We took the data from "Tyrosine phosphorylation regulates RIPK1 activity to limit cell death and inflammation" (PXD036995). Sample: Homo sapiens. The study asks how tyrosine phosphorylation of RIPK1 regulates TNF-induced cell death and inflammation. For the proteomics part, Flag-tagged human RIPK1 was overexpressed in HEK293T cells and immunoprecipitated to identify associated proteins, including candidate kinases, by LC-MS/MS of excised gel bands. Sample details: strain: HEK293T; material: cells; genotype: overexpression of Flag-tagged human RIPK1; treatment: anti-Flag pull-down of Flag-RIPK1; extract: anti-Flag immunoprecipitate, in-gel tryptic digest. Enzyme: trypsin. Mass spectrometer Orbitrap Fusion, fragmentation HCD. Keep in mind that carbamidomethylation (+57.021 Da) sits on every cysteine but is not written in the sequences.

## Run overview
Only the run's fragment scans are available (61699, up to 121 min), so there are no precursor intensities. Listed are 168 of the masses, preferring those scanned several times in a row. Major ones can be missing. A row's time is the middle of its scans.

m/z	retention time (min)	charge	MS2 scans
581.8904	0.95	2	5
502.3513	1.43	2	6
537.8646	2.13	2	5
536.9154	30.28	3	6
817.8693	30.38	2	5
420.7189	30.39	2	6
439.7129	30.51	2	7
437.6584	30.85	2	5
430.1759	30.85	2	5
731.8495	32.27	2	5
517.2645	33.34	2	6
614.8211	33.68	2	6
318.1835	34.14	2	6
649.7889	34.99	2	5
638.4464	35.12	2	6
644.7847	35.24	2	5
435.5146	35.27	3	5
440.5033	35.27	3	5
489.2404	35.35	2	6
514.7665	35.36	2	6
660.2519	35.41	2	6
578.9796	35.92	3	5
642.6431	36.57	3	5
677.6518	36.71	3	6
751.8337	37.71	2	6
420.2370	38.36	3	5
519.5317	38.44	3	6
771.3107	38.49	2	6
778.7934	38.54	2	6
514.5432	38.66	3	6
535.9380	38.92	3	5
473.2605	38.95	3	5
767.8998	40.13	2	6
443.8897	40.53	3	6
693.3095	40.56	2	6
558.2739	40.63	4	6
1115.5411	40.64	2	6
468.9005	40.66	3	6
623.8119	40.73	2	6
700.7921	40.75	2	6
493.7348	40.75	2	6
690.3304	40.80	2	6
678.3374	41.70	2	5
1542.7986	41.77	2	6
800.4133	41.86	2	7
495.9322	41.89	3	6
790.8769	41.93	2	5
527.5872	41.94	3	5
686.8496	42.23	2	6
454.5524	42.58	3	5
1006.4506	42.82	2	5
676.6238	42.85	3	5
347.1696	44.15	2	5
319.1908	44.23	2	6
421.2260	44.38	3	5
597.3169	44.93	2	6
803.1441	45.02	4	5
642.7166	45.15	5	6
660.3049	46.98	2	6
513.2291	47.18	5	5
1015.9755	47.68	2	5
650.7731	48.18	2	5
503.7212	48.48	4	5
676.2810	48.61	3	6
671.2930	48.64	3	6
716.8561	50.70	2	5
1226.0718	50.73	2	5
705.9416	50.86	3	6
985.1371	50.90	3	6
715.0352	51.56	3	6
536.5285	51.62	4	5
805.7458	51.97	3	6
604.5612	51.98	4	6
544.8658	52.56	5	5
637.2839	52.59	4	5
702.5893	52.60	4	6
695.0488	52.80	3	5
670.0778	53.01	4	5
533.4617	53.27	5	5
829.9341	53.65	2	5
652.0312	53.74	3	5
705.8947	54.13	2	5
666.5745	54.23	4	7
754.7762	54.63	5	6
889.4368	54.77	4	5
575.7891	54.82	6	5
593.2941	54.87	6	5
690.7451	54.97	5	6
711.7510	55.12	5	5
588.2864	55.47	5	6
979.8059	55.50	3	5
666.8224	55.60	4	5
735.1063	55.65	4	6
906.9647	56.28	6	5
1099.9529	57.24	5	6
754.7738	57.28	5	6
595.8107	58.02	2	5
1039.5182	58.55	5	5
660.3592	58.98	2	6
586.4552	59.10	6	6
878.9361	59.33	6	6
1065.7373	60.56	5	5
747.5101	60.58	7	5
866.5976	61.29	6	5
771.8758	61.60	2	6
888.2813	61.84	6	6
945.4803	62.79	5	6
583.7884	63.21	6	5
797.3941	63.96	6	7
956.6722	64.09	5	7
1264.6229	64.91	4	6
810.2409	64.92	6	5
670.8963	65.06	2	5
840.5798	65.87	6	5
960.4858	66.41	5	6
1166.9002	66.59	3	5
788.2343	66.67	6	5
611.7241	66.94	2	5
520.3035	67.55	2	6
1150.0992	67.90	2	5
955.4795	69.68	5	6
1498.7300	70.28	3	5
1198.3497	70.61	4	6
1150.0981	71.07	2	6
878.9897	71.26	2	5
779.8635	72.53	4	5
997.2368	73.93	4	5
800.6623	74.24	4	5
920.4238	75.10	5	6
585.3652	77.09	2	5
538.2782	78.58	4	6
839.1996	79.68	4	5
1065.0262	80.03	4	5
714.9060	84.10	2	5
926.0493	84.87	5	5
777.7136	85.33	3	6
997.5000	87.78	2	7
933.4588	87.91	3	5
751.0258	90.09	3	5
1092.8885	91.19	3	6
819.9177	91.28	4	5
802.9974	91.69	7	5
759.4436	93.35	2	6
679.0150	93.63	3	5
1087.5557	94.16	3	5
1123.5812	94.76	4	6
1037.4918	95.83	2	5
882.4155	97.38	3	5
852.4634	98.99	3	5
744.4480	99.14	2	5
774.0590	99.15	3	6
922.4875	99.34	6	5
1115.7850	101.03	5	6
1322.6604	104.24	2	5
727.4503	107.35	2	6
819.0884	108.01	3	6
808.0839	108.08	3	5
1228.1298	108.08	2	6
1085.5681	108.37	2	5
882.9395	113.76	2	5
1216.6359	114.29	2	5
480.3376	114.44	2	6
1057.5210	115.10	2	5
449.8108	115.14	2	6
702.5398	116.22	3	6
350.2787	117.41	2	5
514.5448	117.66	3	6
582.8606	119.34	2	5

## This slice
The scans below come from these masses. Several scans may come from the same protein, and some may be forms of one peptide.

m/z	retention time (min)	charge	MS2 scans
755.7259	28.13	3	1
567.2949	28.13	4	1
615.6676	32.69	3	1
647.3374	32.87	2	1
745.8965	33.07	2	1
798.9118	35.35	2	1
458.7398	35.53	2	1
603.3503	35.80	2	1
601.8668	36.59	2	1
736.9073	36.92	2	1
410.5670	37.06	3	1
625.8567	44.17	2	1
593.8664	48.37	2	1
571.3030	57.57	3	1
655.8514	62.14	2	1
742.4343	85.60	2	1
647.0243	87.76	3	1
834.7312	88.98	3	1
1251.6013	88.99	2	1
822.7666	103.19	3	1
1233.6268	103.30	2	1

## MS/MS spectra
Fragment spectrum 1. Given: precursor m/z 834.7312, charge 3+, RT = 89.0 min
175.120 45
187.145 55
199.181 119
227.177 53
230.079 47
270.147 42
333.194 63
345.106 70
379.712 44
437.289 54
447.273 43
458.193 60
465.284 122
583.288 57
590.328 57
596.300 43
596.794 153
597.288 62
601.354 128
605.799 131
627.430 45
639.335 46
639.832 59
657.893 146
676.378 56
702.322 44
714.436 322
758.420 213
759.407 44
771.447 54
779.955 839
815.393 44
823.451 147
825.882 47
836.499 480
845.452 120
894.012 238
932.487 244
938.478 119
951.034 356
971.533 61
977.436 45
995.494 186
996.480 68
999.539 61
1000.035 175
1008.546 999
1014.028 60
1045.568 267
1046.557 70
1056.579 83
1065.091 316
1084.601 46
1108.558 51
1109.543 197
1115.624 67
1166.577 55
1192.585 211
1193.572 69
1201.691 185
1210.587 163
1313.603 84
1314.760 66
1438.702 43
What each peak is:
y(2) 333.19
y(8) 995.49
y(12) 1313.60
b(9) 977.44
b(3)-H2O 270.15
Match: SSLSPDDQFLVSGSSDEAAYIWK [uncertain]

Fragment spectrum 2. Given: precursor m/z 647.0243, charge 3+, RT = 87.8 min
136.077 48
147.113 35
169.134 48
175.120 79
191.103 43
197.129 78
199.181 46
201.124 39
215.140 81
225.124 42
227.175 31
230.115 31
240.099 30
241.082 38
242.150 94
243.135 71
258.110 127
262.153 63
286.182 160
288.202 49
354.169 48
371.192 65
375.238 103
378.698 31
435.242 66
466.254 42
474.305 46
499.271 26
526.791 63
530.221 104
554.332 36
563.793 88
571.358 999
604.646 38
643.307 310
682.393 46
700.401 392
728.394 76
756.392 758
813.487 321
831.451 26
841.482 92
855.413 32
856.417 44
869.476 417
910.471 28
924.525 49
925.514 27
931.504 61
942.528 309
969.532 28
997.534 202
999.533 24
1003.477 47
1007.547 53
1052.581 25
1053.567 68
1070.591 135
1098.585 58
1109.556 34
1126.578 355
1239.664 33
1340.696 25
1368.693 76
What each peak is:
y(1) 175.12
y(2) 262.15
y(3) 375.24
y(4) 474.31
y(5) 571.36
y(5)(2+) 286.18
y(6) 700.40
y(7) 813.49
y(8) 942.53
y(9) 1070.59
b(4) 530.22
b(5) 643.31
b(6) 756.39
b(6)(2+) 378.70
b(7) 869.48
b(7)(2+) 435.24
b(8) 997.53
b(8)(2+) 499.27
b(9) 1126.58
b(9)(2+) 563.79
b(10) 1239.66
y(5)-NH3 554.33
y(6)-H2O 682.39
y(8)-H2O 924.53
y(9)-H2O 1052.58
y(9)-NH3 1053.57
y(9)-H2O(2+) 526.79
b(9)-NH3 1109.56
a(6) 728.39
a(7) 841.48
a(9) 1098.59
internal PV-CO 169.13
internal PV 197.13
internal IL-CO 199.18
internal IS 201.12
internal EI-CO 215.14
internal EI-H2O 225.12
internal IL 227.18
internal QE-CO 230.12
internal QE-H2O 240.10
internal LQ 242.15
internal EI 243.14
internal QE 258.11
internal LQE 371.19
Match: DREEILLQELEPVISR [secure]

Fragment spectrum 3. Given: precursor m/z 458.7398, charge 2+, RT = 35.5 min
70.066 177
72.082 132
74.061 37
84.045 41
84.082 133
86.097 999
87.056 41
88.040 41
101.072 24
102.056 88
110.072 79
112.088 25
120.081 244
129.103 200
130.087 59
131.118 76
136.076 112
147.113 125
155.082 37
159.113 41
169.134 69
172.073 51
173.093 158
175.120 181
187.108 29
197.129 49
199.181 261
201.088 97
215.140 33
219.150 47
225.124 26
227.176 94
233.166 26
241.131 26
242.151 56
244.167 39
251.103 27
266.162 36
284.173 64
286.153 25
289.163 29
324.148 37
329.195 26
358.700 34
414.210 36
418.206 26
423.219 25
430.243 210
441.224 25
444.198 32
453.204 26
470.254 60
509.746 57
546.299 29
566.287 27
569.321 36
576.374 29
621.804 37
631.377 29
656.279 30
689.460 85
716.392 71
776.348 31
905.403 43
What each peak is:
y(1) 147.11
y(2) 284.17
y(3) 470.25
y(4) 569.32
y(5) 716.39
y(5)(2+) 358.70
y(6)(2+) 423.22
b(2) 201.09
y(1)-H2O 129.10
y(1)-NH3 130.09
y(2)-H2O 266.16
a(2) 173.09
V immonium 72.08
E-H2O immonium 84.05
K-NH3 immonium 84.08
E immonium 102.06
H immonium 110.07
F immonium 120.08
Match: AEFVWHK [secure]

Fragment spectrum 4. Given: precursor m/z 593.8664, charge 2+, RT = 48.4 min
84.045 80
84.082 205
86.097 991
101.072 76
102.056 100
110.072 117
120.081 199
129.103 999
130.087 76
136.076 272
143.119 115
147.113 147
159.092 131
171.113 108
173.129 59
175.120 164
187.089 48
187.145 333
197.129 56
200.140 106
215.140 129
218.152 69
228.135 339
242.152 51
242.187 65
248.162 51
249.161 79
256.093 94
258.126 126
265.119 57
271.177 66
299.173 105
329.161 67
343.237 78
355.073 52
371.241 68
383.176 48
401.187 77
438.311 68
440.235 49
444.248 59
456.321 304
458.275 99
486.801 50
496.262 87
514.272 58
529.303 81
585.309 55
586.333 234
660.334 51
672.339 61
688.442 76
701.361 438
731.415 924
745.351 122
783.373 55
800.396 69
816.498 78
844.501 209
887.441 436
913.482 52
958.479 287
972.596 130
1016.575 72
What each peak is:
y(1) 147.11
y(2) 218.15
y(7) 731.42
y(8) 844.50
y(9) 972.60
y(9)(2+) 486.80
b(2) 215.14
b(3) 343.24
b(4) 456.32
y(1)-H2O 129.10
y(1)-NH3 130.09
y(2)-H2O 200.14
b(2)-H2O 197.13
b(4)-H2O 438.31
a(2) 187.15
internal PAMT 401.19
internal PAMTI 514.27
internal PAMTIA 585.31
K-NH3 immonium 84.08
L/I immonium 86.10
Match: TLKIPAMTIAK [secure]

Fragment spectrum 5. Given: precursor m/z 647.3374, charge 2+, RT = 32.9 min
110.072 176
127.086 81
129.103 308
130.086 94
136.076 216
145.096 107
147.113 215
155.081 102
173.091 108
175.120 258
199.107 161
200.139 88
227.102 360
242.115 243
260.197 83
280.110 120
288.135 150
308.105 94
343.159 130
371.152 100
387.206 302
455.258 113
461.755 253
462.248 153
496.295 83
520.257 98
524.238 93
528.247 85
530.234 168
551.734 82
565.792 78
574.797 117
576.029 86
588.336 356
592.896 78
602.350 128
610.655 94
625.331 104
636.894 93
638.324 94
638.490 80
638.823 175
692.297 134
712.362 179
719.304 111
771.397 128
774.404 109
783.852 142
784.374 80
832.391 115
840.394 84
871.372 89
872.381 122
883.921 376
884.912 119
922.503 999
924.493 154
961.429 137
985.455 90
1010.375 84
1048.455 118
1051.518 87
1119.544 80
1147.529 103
What each peak is:
y(1) 147.11
y(4) 462.25
b(6) 719.30
b(7) 832.39
b(8) 961.43
b(9) 1048.46
b(10) 1147.53
y(1)-NH3 130.09
y(10)-H2O 1119.54
parent-H2O(2+) 638.32
parent-NH3(2+) 638.82
Match: RLDSSCLESVK [probable]

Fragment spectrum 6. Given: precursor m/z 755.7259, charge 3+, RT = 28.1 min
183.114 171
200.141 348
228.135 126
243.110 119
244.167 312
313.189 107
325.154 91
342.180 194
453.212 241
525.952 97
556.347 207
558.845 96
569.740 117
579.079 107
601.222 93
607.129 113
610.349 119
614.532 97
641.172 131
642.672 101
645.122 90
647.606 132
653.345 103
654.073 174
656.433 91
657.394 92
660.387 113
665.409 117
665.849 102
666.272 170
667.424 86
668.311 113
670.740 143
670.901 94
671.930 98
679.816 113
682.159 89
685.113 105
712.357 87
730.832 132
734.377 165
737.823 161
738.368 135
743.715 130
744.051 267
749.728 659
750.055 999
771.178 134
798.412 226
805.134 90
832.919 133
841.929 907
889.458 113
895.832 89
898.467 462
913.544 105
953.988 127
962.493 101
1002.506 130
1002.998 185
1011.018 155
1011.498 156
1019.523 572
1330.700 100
What each peak is:
y(2) 244.17
y(5) 556.35
y(6) 657.39
y(8) 913.54
y(12) 1330.70
y(12)(2+) 665.85
y(13)(2+) 734.38
y(16)(2+) 841.93
y(17)(2+) 898.47
y(18)(2+) 962.49
y(19)(2+) 1019.52
b(2) 228.14
b(3) 342.18
b(8) 798.41
b(19)(2+) 1011.50
y(16)-H2O(2+) 832.92
y(17)-H2O(2+) 889.46
y(18)-NH3(2+) 953.99
y(19)-NH3(2+) 1011.02
b(3)-NH3 325.15
b(4)-NH3 453.21
b(13)-NH3(2+) 668.31
b(19)-H2O(2+) 1002.51
b(19)-NH3(2+) 1003.00
a(2) 200.14
parent-H2O(3+) 749.73
parent-NH3(3+) 750.06
internal NQ 243.11
internal PSK 313.19
Match: QVNQISGAHNTSDKQTPSKPK [secure]

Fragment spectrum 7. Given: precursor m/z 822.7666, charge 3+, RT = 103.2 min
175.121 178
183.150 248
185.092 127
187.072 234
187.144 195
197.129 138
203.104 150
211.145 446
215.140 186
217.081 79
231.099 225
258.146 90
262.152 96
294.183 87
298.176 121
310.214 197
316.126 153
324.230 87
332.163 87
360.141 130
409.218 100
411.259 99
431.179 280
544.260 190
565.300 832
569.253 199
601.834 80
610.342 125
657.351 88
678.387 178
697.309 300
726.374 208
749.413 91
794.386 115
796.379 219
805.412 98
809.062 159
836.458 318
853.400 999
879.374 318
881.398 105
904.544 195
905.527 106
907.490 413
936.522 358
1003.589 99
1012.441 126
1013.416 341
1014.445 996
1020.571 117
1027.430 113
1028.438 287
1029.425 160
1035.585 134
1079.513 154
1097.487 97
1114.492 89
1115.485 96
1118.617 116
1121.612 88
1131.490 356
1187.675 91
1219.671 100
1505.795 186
What each peak is:
y(5) 565.30
y(6) 678.39
y(7) 749.41
y(8) 836.46
y(9) 907.49
y(10) 1020.57
y(11) 1121.61
b(2) 231.10
b(3) 360.14
b(4) 431.18
b(5) 544.26
b(6) 657.35
a(2) 203.10
internal PAY 332.16
Match: TEEAIIYSYGFATIASAIPAYSK [probable]

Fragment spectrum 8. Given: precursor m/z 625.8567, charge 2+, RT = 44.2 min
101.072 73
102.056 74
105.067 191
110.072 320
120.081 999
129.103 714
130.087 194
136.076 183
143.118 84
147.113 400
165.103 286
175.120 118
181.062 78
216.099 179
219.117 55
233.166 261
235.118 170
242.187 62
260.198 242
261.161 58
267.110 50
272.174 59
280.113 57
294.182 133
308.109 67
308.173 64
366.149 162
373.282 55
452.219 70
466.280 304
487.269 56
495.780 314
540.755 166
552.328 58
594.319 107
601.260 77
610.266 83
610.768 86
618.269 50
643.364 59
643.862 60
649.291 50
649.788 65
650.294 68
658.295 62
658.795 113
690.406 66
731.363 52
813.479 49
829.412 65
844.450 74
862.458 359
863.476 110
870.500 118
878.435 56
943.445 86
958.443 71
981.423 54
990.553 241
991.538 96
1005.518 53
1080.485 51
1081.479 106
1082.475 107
What each peak is:
y(1) 147.11
y(2) 260.20
y(3) 373.28
y(6) 690.41
y(8) 862.46
y(9) 990.55
y(9)(2+) 495.78
y(10)(2+) 552.33
b(2) 261.16
b(8) 878.44
y(1)-H2O 129.10
y(1)-NH3 130.09
y(2)-H2O 242.19
y(8)-H2O 844.45
y(9)-NH3(2+) 487.27
a(2) 233.17
F immonium 120.08
Match: FLKGDTTDLLK [secure]

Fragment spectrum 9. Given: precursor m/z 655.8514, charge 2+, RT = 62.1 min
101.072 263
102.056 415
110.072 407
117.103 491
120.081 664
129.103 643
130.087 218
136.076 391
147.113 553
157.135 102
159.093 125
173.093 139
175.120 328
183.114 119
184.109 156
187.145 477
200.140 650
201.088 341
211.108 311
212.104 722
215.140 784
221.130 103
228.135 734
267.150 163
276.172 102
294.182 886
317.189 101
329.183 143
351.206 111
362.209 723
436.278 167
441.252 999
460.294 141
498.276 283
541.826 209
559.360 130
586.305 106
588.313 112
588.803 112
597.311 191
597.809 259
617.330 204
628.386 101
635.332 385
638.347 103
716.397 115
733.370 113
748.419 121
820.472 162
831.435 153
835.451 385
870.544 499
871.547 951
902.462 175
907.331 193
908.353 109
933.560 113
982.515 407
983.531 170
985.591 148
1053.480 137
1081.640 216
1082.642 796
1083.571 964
What each peak is:
y(1) 147.11
y(2) 294.18
y(3) 351.21
y(4) 498.28
y(5) 635.33
y(6) 748.42
y(7) 835.45
y(8) 982.52
y(9) 1083.57
b(2) 228.14
b(3) 329.18
y(1)-H2O 129.10
y(1)-NH3 130.09
y(2)-H2O 276.17
y(10)-H2O(2+) 597.31
y(10)-NH3(2+) 597.81
b(2)-NH3 211.11
a(2) 200.14
Q immonium 101.07
H immonium 110.07
F immonium 120.08
Match: VQTFSIHFGFK [secure]

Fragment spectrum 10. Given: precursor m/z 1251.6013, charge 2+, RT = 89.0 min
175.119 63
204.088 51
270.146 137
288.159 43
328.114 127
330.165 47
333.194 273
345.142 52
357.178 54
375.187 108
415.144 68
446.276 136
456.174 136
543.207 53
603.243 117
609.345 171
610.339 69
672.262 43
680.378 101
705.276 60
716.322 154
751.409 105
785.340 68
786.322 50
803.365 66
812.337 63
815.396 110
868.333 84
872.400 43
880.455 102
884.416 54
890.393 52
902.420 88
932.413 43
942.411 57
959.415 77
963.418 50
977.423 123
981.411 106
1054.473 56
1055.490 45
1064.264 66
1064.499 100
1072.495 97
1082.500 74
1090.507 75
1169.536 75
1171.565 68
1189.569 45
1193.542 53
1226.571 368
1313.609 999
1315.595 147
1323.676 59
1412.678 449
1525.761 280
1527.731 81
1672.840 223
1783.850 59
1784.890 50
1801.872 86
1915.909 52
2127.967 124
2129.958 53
What each peak is:
y(2) 333.19
y(3) 446.28
y(4) 609.35
y(5) 680.38
y(6) 751.41
y(7) 880.46
y(9) 1082.50
y(10) 1169.54
y(11) 1226.57
y(12) 1313.61
y(13) 1412.68
y(14) 1525.76
y(15) 1672.84
y(17) 1915.91
y(19) 2127.97
y(19)(2+) 1064.50
b(3) 288.16
b(4) 375.19
b(9) 977.42
b(10) 1090.51
b(11) 1189.57
y(16)-NH3 1783.85
y(19)-H2O(2+) 1055.49
b(3)-H2O 270.15
b(4)-H2O 357.18
b(8)-H2O 812.34
b(9)-H2O 959.42
b(10)-H2O 1072.50
b(11)-H2O 1171.57
b(13)-H2O 1315.60
internal PDD 328.11
internal SPDD 415.14
internal PDDQ 456.17
internal PDDQF 603.24
internal PDDQFL 716.32
Match: SSLSPDDQFLVSGSSDEAAYIWK [secure]

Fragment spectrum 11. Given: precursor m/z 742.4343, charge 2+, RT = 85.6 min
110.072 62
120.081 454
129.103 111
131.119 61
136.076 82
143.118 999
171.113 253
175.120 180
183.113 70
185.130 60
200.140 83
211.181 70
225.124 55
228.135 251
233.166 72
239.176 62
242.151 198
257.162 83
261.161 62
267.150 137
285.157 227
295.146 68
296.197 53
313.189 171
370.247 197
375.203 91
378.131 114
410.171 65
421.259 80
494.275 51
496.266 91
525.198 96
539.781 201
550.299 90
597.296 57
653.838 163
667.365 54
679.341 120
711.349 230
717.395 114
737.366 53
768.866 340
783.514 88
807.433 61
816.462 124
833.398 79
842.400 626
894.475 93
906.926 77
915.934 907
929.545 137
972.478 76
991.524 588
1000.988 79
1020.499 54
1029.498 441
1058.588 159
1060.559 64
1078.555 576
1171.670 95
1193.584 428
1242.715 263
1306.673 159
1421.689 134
What each peak is:
y(1) 175.12
y(3) 375.20
y(6) 717.40
y(7) 816.46
y(8) 929.55
y(9) 1058.59
y(10) 1171.67
y(11) 1242.72
b(2) 242.15
b(3) 313.19
b(2)-NH3 225.12
Match: IQALELVQTLEAR [probable]
Likely co-fragmented peptide: GIGGIFFDDLDSPSKEEVFR (3+), giving b(2) 171.11, b(3) 228.14, b(4) 285.16, y(3) 421.26, y(4) 550.30, y(5) 679.34, y(7) 894.48, y(8) 991.52, y(9) 1078.56, y(10) 1193.58, y(11) 1306.67, y(12) 1421.69

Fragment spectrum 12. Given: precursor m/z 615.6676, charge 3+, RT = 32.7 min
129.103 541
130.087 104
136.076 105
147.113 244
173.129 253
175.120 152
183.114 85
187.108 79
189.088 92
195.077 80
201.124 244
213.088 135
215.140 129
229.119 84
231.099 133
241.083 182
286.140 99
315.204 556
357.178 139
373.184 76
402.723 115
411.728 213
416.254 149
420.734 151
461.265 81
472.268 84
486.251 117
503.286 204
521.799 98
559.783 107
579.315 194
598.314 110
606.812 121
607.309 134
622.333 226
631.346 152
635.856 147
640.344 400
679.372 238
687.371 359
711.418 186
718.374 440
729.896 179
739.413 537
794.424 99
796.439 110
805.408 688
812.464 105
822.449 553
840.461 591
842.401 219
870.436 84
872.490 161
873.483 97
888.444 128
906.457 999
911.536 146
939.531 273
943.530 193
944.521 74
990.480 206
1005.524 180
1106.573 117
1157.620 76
What each peak is:
y(1) 147.11
y(3) 315.20
y(4) 416.25
y(5) 503.29
y(6) 631.35
y(7) 718.37
y(8) 805.41
y(9) 906.46
y(10) 1005.52
y(11) 1106.57
b(3) 373.18
b(6) 640.34
b(7) 739.41
b(8) 840.46
b(8)(2+) 420.73
b(9) 939.53
y(1)-H2O 129.10
y(1)-NH3 130.09
y(2)-NH3 201.12
y(9)-H2O 888.44
y(14)-H2O(2+) 679.37
b(6)-H2O 622.33
b(8)-H2O 822.45
b(8)-H2O(2+) 411.73
b(9)-H2O(2+) 461.27
a(2) 189.09
a(7) 711.42
a(8) 812.46
a(9) 911.54
internal STP 286.14
internal STPA 357.18
Match: ESRPGLVTVTSSQSTPAK [secure]

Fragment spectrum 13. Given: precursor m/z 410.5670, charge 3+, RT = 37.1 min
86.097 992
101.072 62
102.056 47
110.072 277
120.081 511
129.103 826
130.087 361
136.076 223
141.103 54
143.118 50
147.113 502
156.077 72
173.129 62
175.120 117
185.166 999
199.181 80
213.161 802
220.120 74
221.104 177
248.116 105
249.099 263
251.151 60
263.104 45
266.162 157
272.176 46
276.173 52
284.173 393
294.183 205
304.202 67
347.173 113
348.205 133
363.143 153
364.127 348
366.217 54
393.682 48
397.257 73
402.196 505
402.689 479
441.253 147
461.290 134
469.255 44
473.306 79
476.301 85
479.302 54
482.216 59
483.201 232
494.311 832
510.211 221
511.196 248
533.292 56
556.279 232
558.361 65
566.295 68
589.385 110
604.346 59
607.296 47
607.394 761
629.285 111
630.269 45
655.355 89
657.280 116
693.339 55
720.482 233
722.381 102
What each peak is:
y(1) 147.11
y(4) 469.26
y(6) 655.36
b(2) 276.17
y(1)-H2O 129.10
y(1)-NH3 130.09
b(9)-H2O(2+) 533.29
L/I immonium 86.10
Q immonium 101.07
H immonium 110.07
F immonium 120.08
Match: FKLWSVHGQK [probable]

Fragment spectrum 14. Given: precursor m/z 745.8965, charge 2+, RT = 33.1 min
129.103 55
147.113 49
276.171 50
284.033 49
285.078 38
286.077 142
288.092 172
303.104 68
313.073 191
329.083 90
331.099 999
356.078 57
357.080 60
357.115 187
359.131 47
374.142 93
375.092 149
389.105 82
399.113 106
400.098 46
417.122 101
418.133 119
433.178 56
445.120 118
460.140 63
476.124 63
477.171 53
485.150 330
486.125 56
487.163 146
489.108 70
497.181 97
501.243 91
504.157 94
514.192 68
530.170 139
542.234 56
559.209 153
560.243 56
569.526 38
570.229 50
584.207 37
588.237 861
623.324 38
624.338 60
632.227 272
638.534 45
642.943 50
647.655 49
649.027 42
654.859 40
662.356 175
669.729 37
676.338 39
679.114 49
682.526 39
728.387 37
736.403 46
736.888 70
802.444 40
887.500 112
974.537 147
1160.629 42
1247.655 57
What each peak is:
y(1) 147.11
y(6) 662.36
y(8) 887.50
y(9) 974.54
y(11) 1160.63
y(12) 1247.66
y(12)(2+) 624.34
y(1)-H2O 129.10
y(2)-H2O 276.17
parent-H2O(2+) 736.89
Match: GSVSSVSPKPPSSFK [probable]

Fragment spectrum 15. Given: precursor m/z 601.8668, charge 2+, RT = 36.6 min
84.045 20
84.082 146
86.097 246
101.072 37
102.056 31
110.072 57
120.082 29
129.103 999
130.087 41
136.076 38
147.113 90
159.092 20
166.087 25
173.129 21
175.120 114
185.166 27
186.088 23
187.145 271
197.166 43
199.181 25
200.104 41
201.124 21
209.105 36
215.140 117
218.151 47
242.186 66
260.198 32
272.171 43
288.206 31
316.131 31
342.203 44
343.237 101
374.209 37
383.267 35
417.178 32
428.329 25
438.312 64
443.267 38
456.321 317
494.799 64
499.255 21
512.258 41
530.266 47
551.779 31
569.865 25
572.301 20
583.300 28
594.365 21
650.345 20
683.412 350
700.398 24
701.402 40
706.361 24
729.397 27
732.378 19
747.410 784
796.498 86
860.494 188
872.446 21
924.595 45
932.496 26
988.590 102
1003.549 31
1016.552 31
Against scan 4, this peptide measures about 16.00 Da heavier. Shared peaks include that scan's b(2), b(3), b(4), y(1) and y(2). Shifted by that mass, divided by the ion's charge: scan 4's y(7) to 747.41, y(8) to 860.49, y(9) to 988.59, y(9)(2+) to 494.80.
What each peak is:
y(1) 147.11
y(2) 218.15
y(7) 747.41
y(7)(2+) 374.21
y(8) 860.49
y(9) 988.59
y(9)(2+) 494.80
b(2) 215.14
b(3) 343.24
b(4) 456.32
y(1)-H2O 129.10
y(1)-NH3 130.09
y(2)-NH3 201.12
y(7)-CH4SO 683.41
y(7)-H2O 729.40
y(8)-CH4SO 796.50
y(9)-CH4SO 924.60
b(4)-H2O 438.31
a(2) 187.15
parent-CH4SO(2+) 569.87
internal LK 242.19
internal PAM[+15.9949] 316.13
internal PAM[+15.9949]T 417.18
internal PAM[+15.9949]TI 530.27
K-NH3 immonium 84.08
L/I immonium 86.10
Match: TLKIPAM[+15.9949]TIAK [secure]

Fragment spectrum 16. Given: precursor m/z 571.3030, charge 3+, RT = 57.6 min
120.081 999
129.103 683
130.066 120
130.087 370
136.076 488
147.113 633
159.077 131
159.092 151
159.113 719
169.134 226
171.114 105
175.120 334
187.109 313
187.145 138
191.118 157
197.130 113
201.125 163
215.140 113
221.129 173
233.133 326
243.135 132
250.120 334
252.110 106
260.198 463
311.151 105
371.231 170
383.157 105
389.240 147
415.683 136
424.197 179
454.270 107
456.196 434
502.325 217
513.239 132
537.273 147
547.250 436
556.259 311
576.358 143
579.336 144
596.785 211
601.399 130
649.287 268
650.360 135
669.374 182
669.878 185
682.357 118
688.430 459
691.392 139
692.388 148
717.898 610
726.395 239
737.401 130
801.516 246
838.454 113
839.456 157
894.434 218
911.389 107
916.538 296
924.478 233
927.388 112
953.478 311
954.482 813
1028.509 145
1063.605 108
What each peak is:
y(1) 147.11
y(2) 260.20
y(3) 389.24
y(4) 502.33
y(5) 601.40
y(6) 688.43
y(7) 801.52
y(8) 916.54
y(9) 1063.61
y(12)(2+) 726.40
b(5) 649.29
b(7) 911.39
b(7)(2+) 456.20
b(9)(2+) 556.26
y(1)-H2O 129.10
y(1)-NH3 130.09
y(3)-H2O 371.23
b(2)-CH4SO 197.13
b(9)-H2O(2+) 547.25
b(10)-H2O(2+) 596.79
a(2) 233.13
internal SV-CO 159.11
internal SV 187.11
internal LS 201.13
internal IE-CO 215.14
internal IE 243.14
internal HN 252.11
F immonium 120.08
Match: M[+15.9949]LHNHFDLSVIELK [secure]

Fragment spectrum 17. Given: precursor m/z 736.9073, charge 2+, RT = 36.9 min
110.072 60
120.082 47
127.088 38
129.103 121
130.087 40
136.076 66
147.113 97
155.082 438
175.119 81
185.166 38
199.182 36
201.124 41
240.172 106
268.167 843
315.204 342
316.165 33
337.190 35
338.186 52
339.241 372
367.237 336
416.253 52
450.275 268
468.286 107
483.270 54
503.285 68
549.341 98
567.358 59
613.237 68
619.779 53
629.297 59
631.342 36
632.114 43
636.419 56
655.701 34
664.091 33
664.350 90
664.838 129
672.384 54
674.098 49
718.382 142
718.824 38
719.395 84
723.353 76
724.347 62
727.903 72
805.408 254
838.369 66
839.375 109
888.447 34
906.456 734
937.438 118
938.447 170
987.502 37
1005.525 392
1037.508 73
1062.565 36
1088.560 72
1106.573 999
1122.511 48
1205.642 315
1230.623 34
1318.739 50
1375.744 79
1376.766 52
Relative to scan 12, this peptide measures about 372.18 Da lighter. Recurring here: scan 12's y(4), y(5), y(6), y(7), y(8), y(9), y(10) and y(11). Shifted by that mass: that scan's b(6) to 268.17 (b(3) here), b(7) to 367.24 (b(4) here), b(8) to 468.29 (b(5) here), b(9) to 567.36 (b(6) here).
What each peak is:
y(1) 147.11
y(3) 315.20
y(4) 416.25
y(5) 503.29
y(6) 631.34
y(7) 718.38
y(8) 805.41
y(9) 906.46
y(10) 1005.53
y(11) 1106.57
y(12) 1205.64
y(13) 1318.74
y(14) 1375.74
b(2) 155.08
b(3) 268.17
b(4) 367.24
b(5) 468.29
b(6) 567.36
y(1)-H2O 129.10
y(1)-NH3 130.09
y(2)-NH3 201.12
y(9)-H2O 888.45
y(11)-H2O 1088.56
b(5)-H2O 450.28
b(6)-H2O 549.34
a(2) 127.09
a(3) 240.17
a(4) 339.24
parent-H2O(2+) 727.90
Match: PGLVTVTSSQSTPAK [secure]

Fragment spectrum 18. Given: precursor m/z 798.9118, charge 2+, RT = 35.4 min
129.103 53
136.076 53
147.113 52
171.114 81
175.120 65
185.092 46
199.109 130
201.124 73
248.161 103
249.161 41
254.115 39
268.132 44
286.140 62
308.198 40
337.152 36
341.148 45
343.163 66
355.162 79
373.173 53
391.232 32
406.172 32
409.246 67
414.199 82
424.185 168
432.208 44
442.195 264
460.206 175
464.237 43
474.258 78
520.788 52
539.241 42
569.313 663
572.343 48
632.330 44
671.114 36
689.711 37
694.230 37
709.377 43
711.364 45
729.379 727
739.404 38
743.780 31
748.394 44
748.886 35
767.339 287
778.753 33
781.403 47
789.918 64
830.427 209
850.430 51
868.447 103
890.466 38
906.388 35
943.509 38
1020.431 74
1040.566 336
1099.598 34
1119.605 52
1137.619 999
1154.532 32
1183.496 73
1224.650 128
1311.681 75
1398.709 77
What each peak is:
y(1) 147.11
y(2) 248.16
y(4) 464.24
y(6) 632.33
y(7) 729.38
y(8) 830.43
y(9) 943.51
y(10) 1040.57
y(10)(2+) 520.79
y(11) 1137.62
y(11)(2+) 569.31
y(12) 1224.65
y(13) 1311.68
y(14) 1398.71
y(15)(2+) 748.39
b(2) 199.11
b(3) 286.14
b(4) 373.17
b(5) 460.21
b(9) 868.45
y(1)-H2O 129.10
y(7)-H2O 711.36
y(11)-H2O 1119.61
b(3)-H2O 268.13
b(4)-H2O 355.16
b(5)-H2O 442.20
b(9)-H2O 850.43
a(2) 171.11
a(5) 432.21
internal PS 185.09
internal PPI 308.20
internal PPIT 409.25
Match: TPSSSPPITPPASETK [secure]

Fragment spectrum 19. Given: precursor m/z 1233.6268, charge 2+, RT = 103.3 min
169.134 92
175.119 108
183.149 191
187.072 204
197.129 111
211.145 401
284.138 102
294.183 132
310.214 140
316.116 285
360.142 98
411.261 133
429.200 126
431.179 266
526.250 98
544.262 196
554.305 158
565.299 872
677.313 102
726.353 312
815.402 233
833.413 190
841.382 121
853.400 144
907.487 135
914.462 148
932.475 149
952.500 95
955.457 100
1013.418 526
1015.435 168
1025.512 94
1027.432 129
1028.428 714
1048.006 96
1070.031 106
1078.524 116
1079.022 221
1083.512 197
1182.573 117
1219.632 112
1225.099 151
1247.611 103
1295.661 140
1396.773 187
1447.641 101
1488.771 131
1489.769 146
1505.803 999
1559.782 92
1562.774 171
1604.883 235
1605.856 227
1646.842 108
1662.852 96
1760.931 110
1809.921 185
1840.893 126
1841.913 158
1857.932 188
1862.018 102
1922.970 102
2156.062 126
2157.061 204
Same neutral mass as scan 7, at another charge and at about the same time. The peaks in common include that scan's b(3), b(4), b(5), y(5) and y(9).
What each peak is:
y(5) 565.30
y(9) 907.49
y(14) 1396.77
y(16) 1646.84
y(17) 1809.92
y(18) 1922.97
b(3) 360.14
b(4) 431.18
b(5) 544.26
b(14) 1559.78
y(16)-NH3(2+) 815.40
b(5)-H2O 526.25
parent-NH3(2+) 1225.10
Match: TEEAIIYSYGFATIASAIPAYSK [probable]

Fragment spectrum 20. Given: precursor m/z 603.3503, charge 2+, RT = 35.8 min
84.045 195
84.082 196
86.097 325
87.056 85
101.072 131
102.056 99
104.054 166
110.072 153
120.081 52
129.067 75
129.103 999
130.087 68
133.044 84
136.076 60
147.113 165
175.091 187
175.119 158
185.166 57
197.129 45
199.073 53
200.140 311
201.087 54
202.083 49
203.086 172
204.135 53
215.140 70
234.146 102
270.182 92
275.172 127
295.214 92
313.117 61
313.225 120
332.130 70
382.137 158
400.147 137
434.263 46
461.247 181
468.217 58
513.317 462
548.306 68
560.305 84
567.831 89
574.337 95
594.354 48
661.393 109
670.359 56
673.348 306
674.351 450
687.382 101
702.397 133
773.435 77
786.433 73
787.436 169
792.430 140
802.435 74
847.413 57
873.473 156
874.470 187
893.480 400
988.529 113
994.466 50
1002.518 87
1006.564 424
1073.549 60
What each peak is:
y(1) 147.11
y(2) 234.15
y(4) 434.26
y(5) 548.31
y(6) 661.39
y(7) 792.43
y(8) 893.48
y(9) 1006.56
y(10)(2+) 567.83
b(2) 200.14
b(3) 313.23
y(1)-H2O 129.10
y(1)-NH3 130.09
b(3)-H2O 295.21
K-NH3 immonium 84.08
L/I immonium 86.10
N immonium 87.06
M immonium 104.05
Match: AKLTMLNTVSK [secure]

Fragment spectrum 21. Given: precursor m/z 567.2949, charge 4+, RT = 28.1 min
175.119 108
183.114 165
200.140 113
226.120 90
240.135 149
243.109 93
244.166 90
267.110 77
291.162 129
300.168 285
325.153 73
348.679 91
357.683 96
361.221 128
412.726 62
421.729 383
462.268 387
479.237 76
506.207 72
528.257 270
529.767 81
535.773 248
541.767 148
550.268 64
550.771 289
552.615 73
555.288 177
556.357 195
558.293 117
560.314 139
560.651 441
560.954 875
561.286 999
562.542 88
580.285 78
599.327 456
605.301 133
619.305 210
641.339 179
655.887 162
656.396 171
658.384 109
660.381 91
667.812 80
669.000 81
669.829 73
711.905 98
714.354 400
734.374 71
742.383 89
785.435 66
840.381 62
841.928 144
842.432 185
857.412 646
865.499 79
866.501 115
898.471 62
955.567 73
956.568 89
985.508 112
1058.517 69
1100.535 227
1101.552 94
What each peak is:
y(2) 244.17
y(13)(2+) 734.37
y(16)(2+) 841.93
y(17)(2+) 898.47
b(3)-H2O 325.15
a(2) 200.14
y(16)(2+) M+1 842.43
Match: QVN[+0.9840]QISGAHNTSDKQTPSKPK [outside chance]; or Q[+0.9840]VNQISGAHNTSDKQTPSKPK [outside chance]; or QVNQ[+0.9840]ISGAHNTSDKQTPSKPK [outside chance]; or QVNQISGAHNTSDKQTPSKPK selected as M+1 [outside chance]
Either deamidation, or the instrument picked a heavier isotope.

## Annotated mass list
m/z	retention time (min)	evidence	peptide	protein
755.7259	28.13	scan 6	QVNQISGAHNTSDKQTPSKPK	DTL
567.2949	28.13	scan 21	QVN[+0.9840]QISGAHNTSDKQTPSKPK (only a guess)	DTL, if the peptide is right
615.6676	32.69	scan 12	ESRPGLVTVTSSQSTPAK	DTL
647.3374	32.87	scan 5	RLDSSCLESVK	DTL
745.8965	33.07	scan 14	GSVSSVSPKPPSSFK	DTL
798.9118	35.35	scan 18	TPSSSPPITPPASETK	DTL
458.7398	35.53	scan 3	AEFVWHK	SNX4
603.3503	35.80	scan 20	AKLTMLNTVSK	SH3GL1
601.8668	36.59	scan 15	TLKIPAM[+15.9949]TIAK	HSPD1
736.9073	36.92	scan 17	PGLVTVTSSQSTPAK	DTL
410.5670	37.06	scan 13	FKLWSVHGQK	CDC45
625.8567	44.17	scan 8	FLKGDTTDLLK	ZW10
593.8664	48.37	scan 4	TLKIPAMTIAK	HSPD1
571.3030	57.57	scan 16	M[+15.9949]LHNHFDLSVIELK	CDC45
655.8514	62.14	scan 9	VQTFSIHFGFK	CDC45
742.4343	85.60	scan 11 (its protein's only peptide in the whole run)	IQALELVQTLEAR	PLEKHG4 (rests on one peptide)
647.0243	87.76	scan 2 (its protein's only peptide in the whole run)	DREEILLQELEPVISR	TOR2A (rests on one peptide)
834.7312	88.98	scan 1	SSLSPDDQFLVSGSSDEAAYIWK (uncertain)	DTL, if the peptide is right
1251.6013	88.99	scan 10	SSLSPDDQFLVSGSSDEAAYIWK	DTL
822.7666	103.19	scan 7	TEEAIIYSYGFATIASAIPAYSK	SPTLC1
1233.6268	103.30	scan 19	TEEAIIYSYGFATIASAIPAYSK	SPTLC1

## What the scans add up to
- Scans 5, 6, 10, 12, 14, 17 and 18: 7 peptides of Denticleless protein homolog (DTL, Q9NZJ0). These scans cover residues 181-201, 323-345, 415-432, 484-498, 508-523 and 554-564 of its 730 residues. Scans 1 and 21 may belong here too.
- Scans 9, 13 and 16: 3 peptides of Cell division control protein 45 homolog (CDC45, O75419). These scans cover residues 300-309, 358-368 and 537-550 of its 566 residues.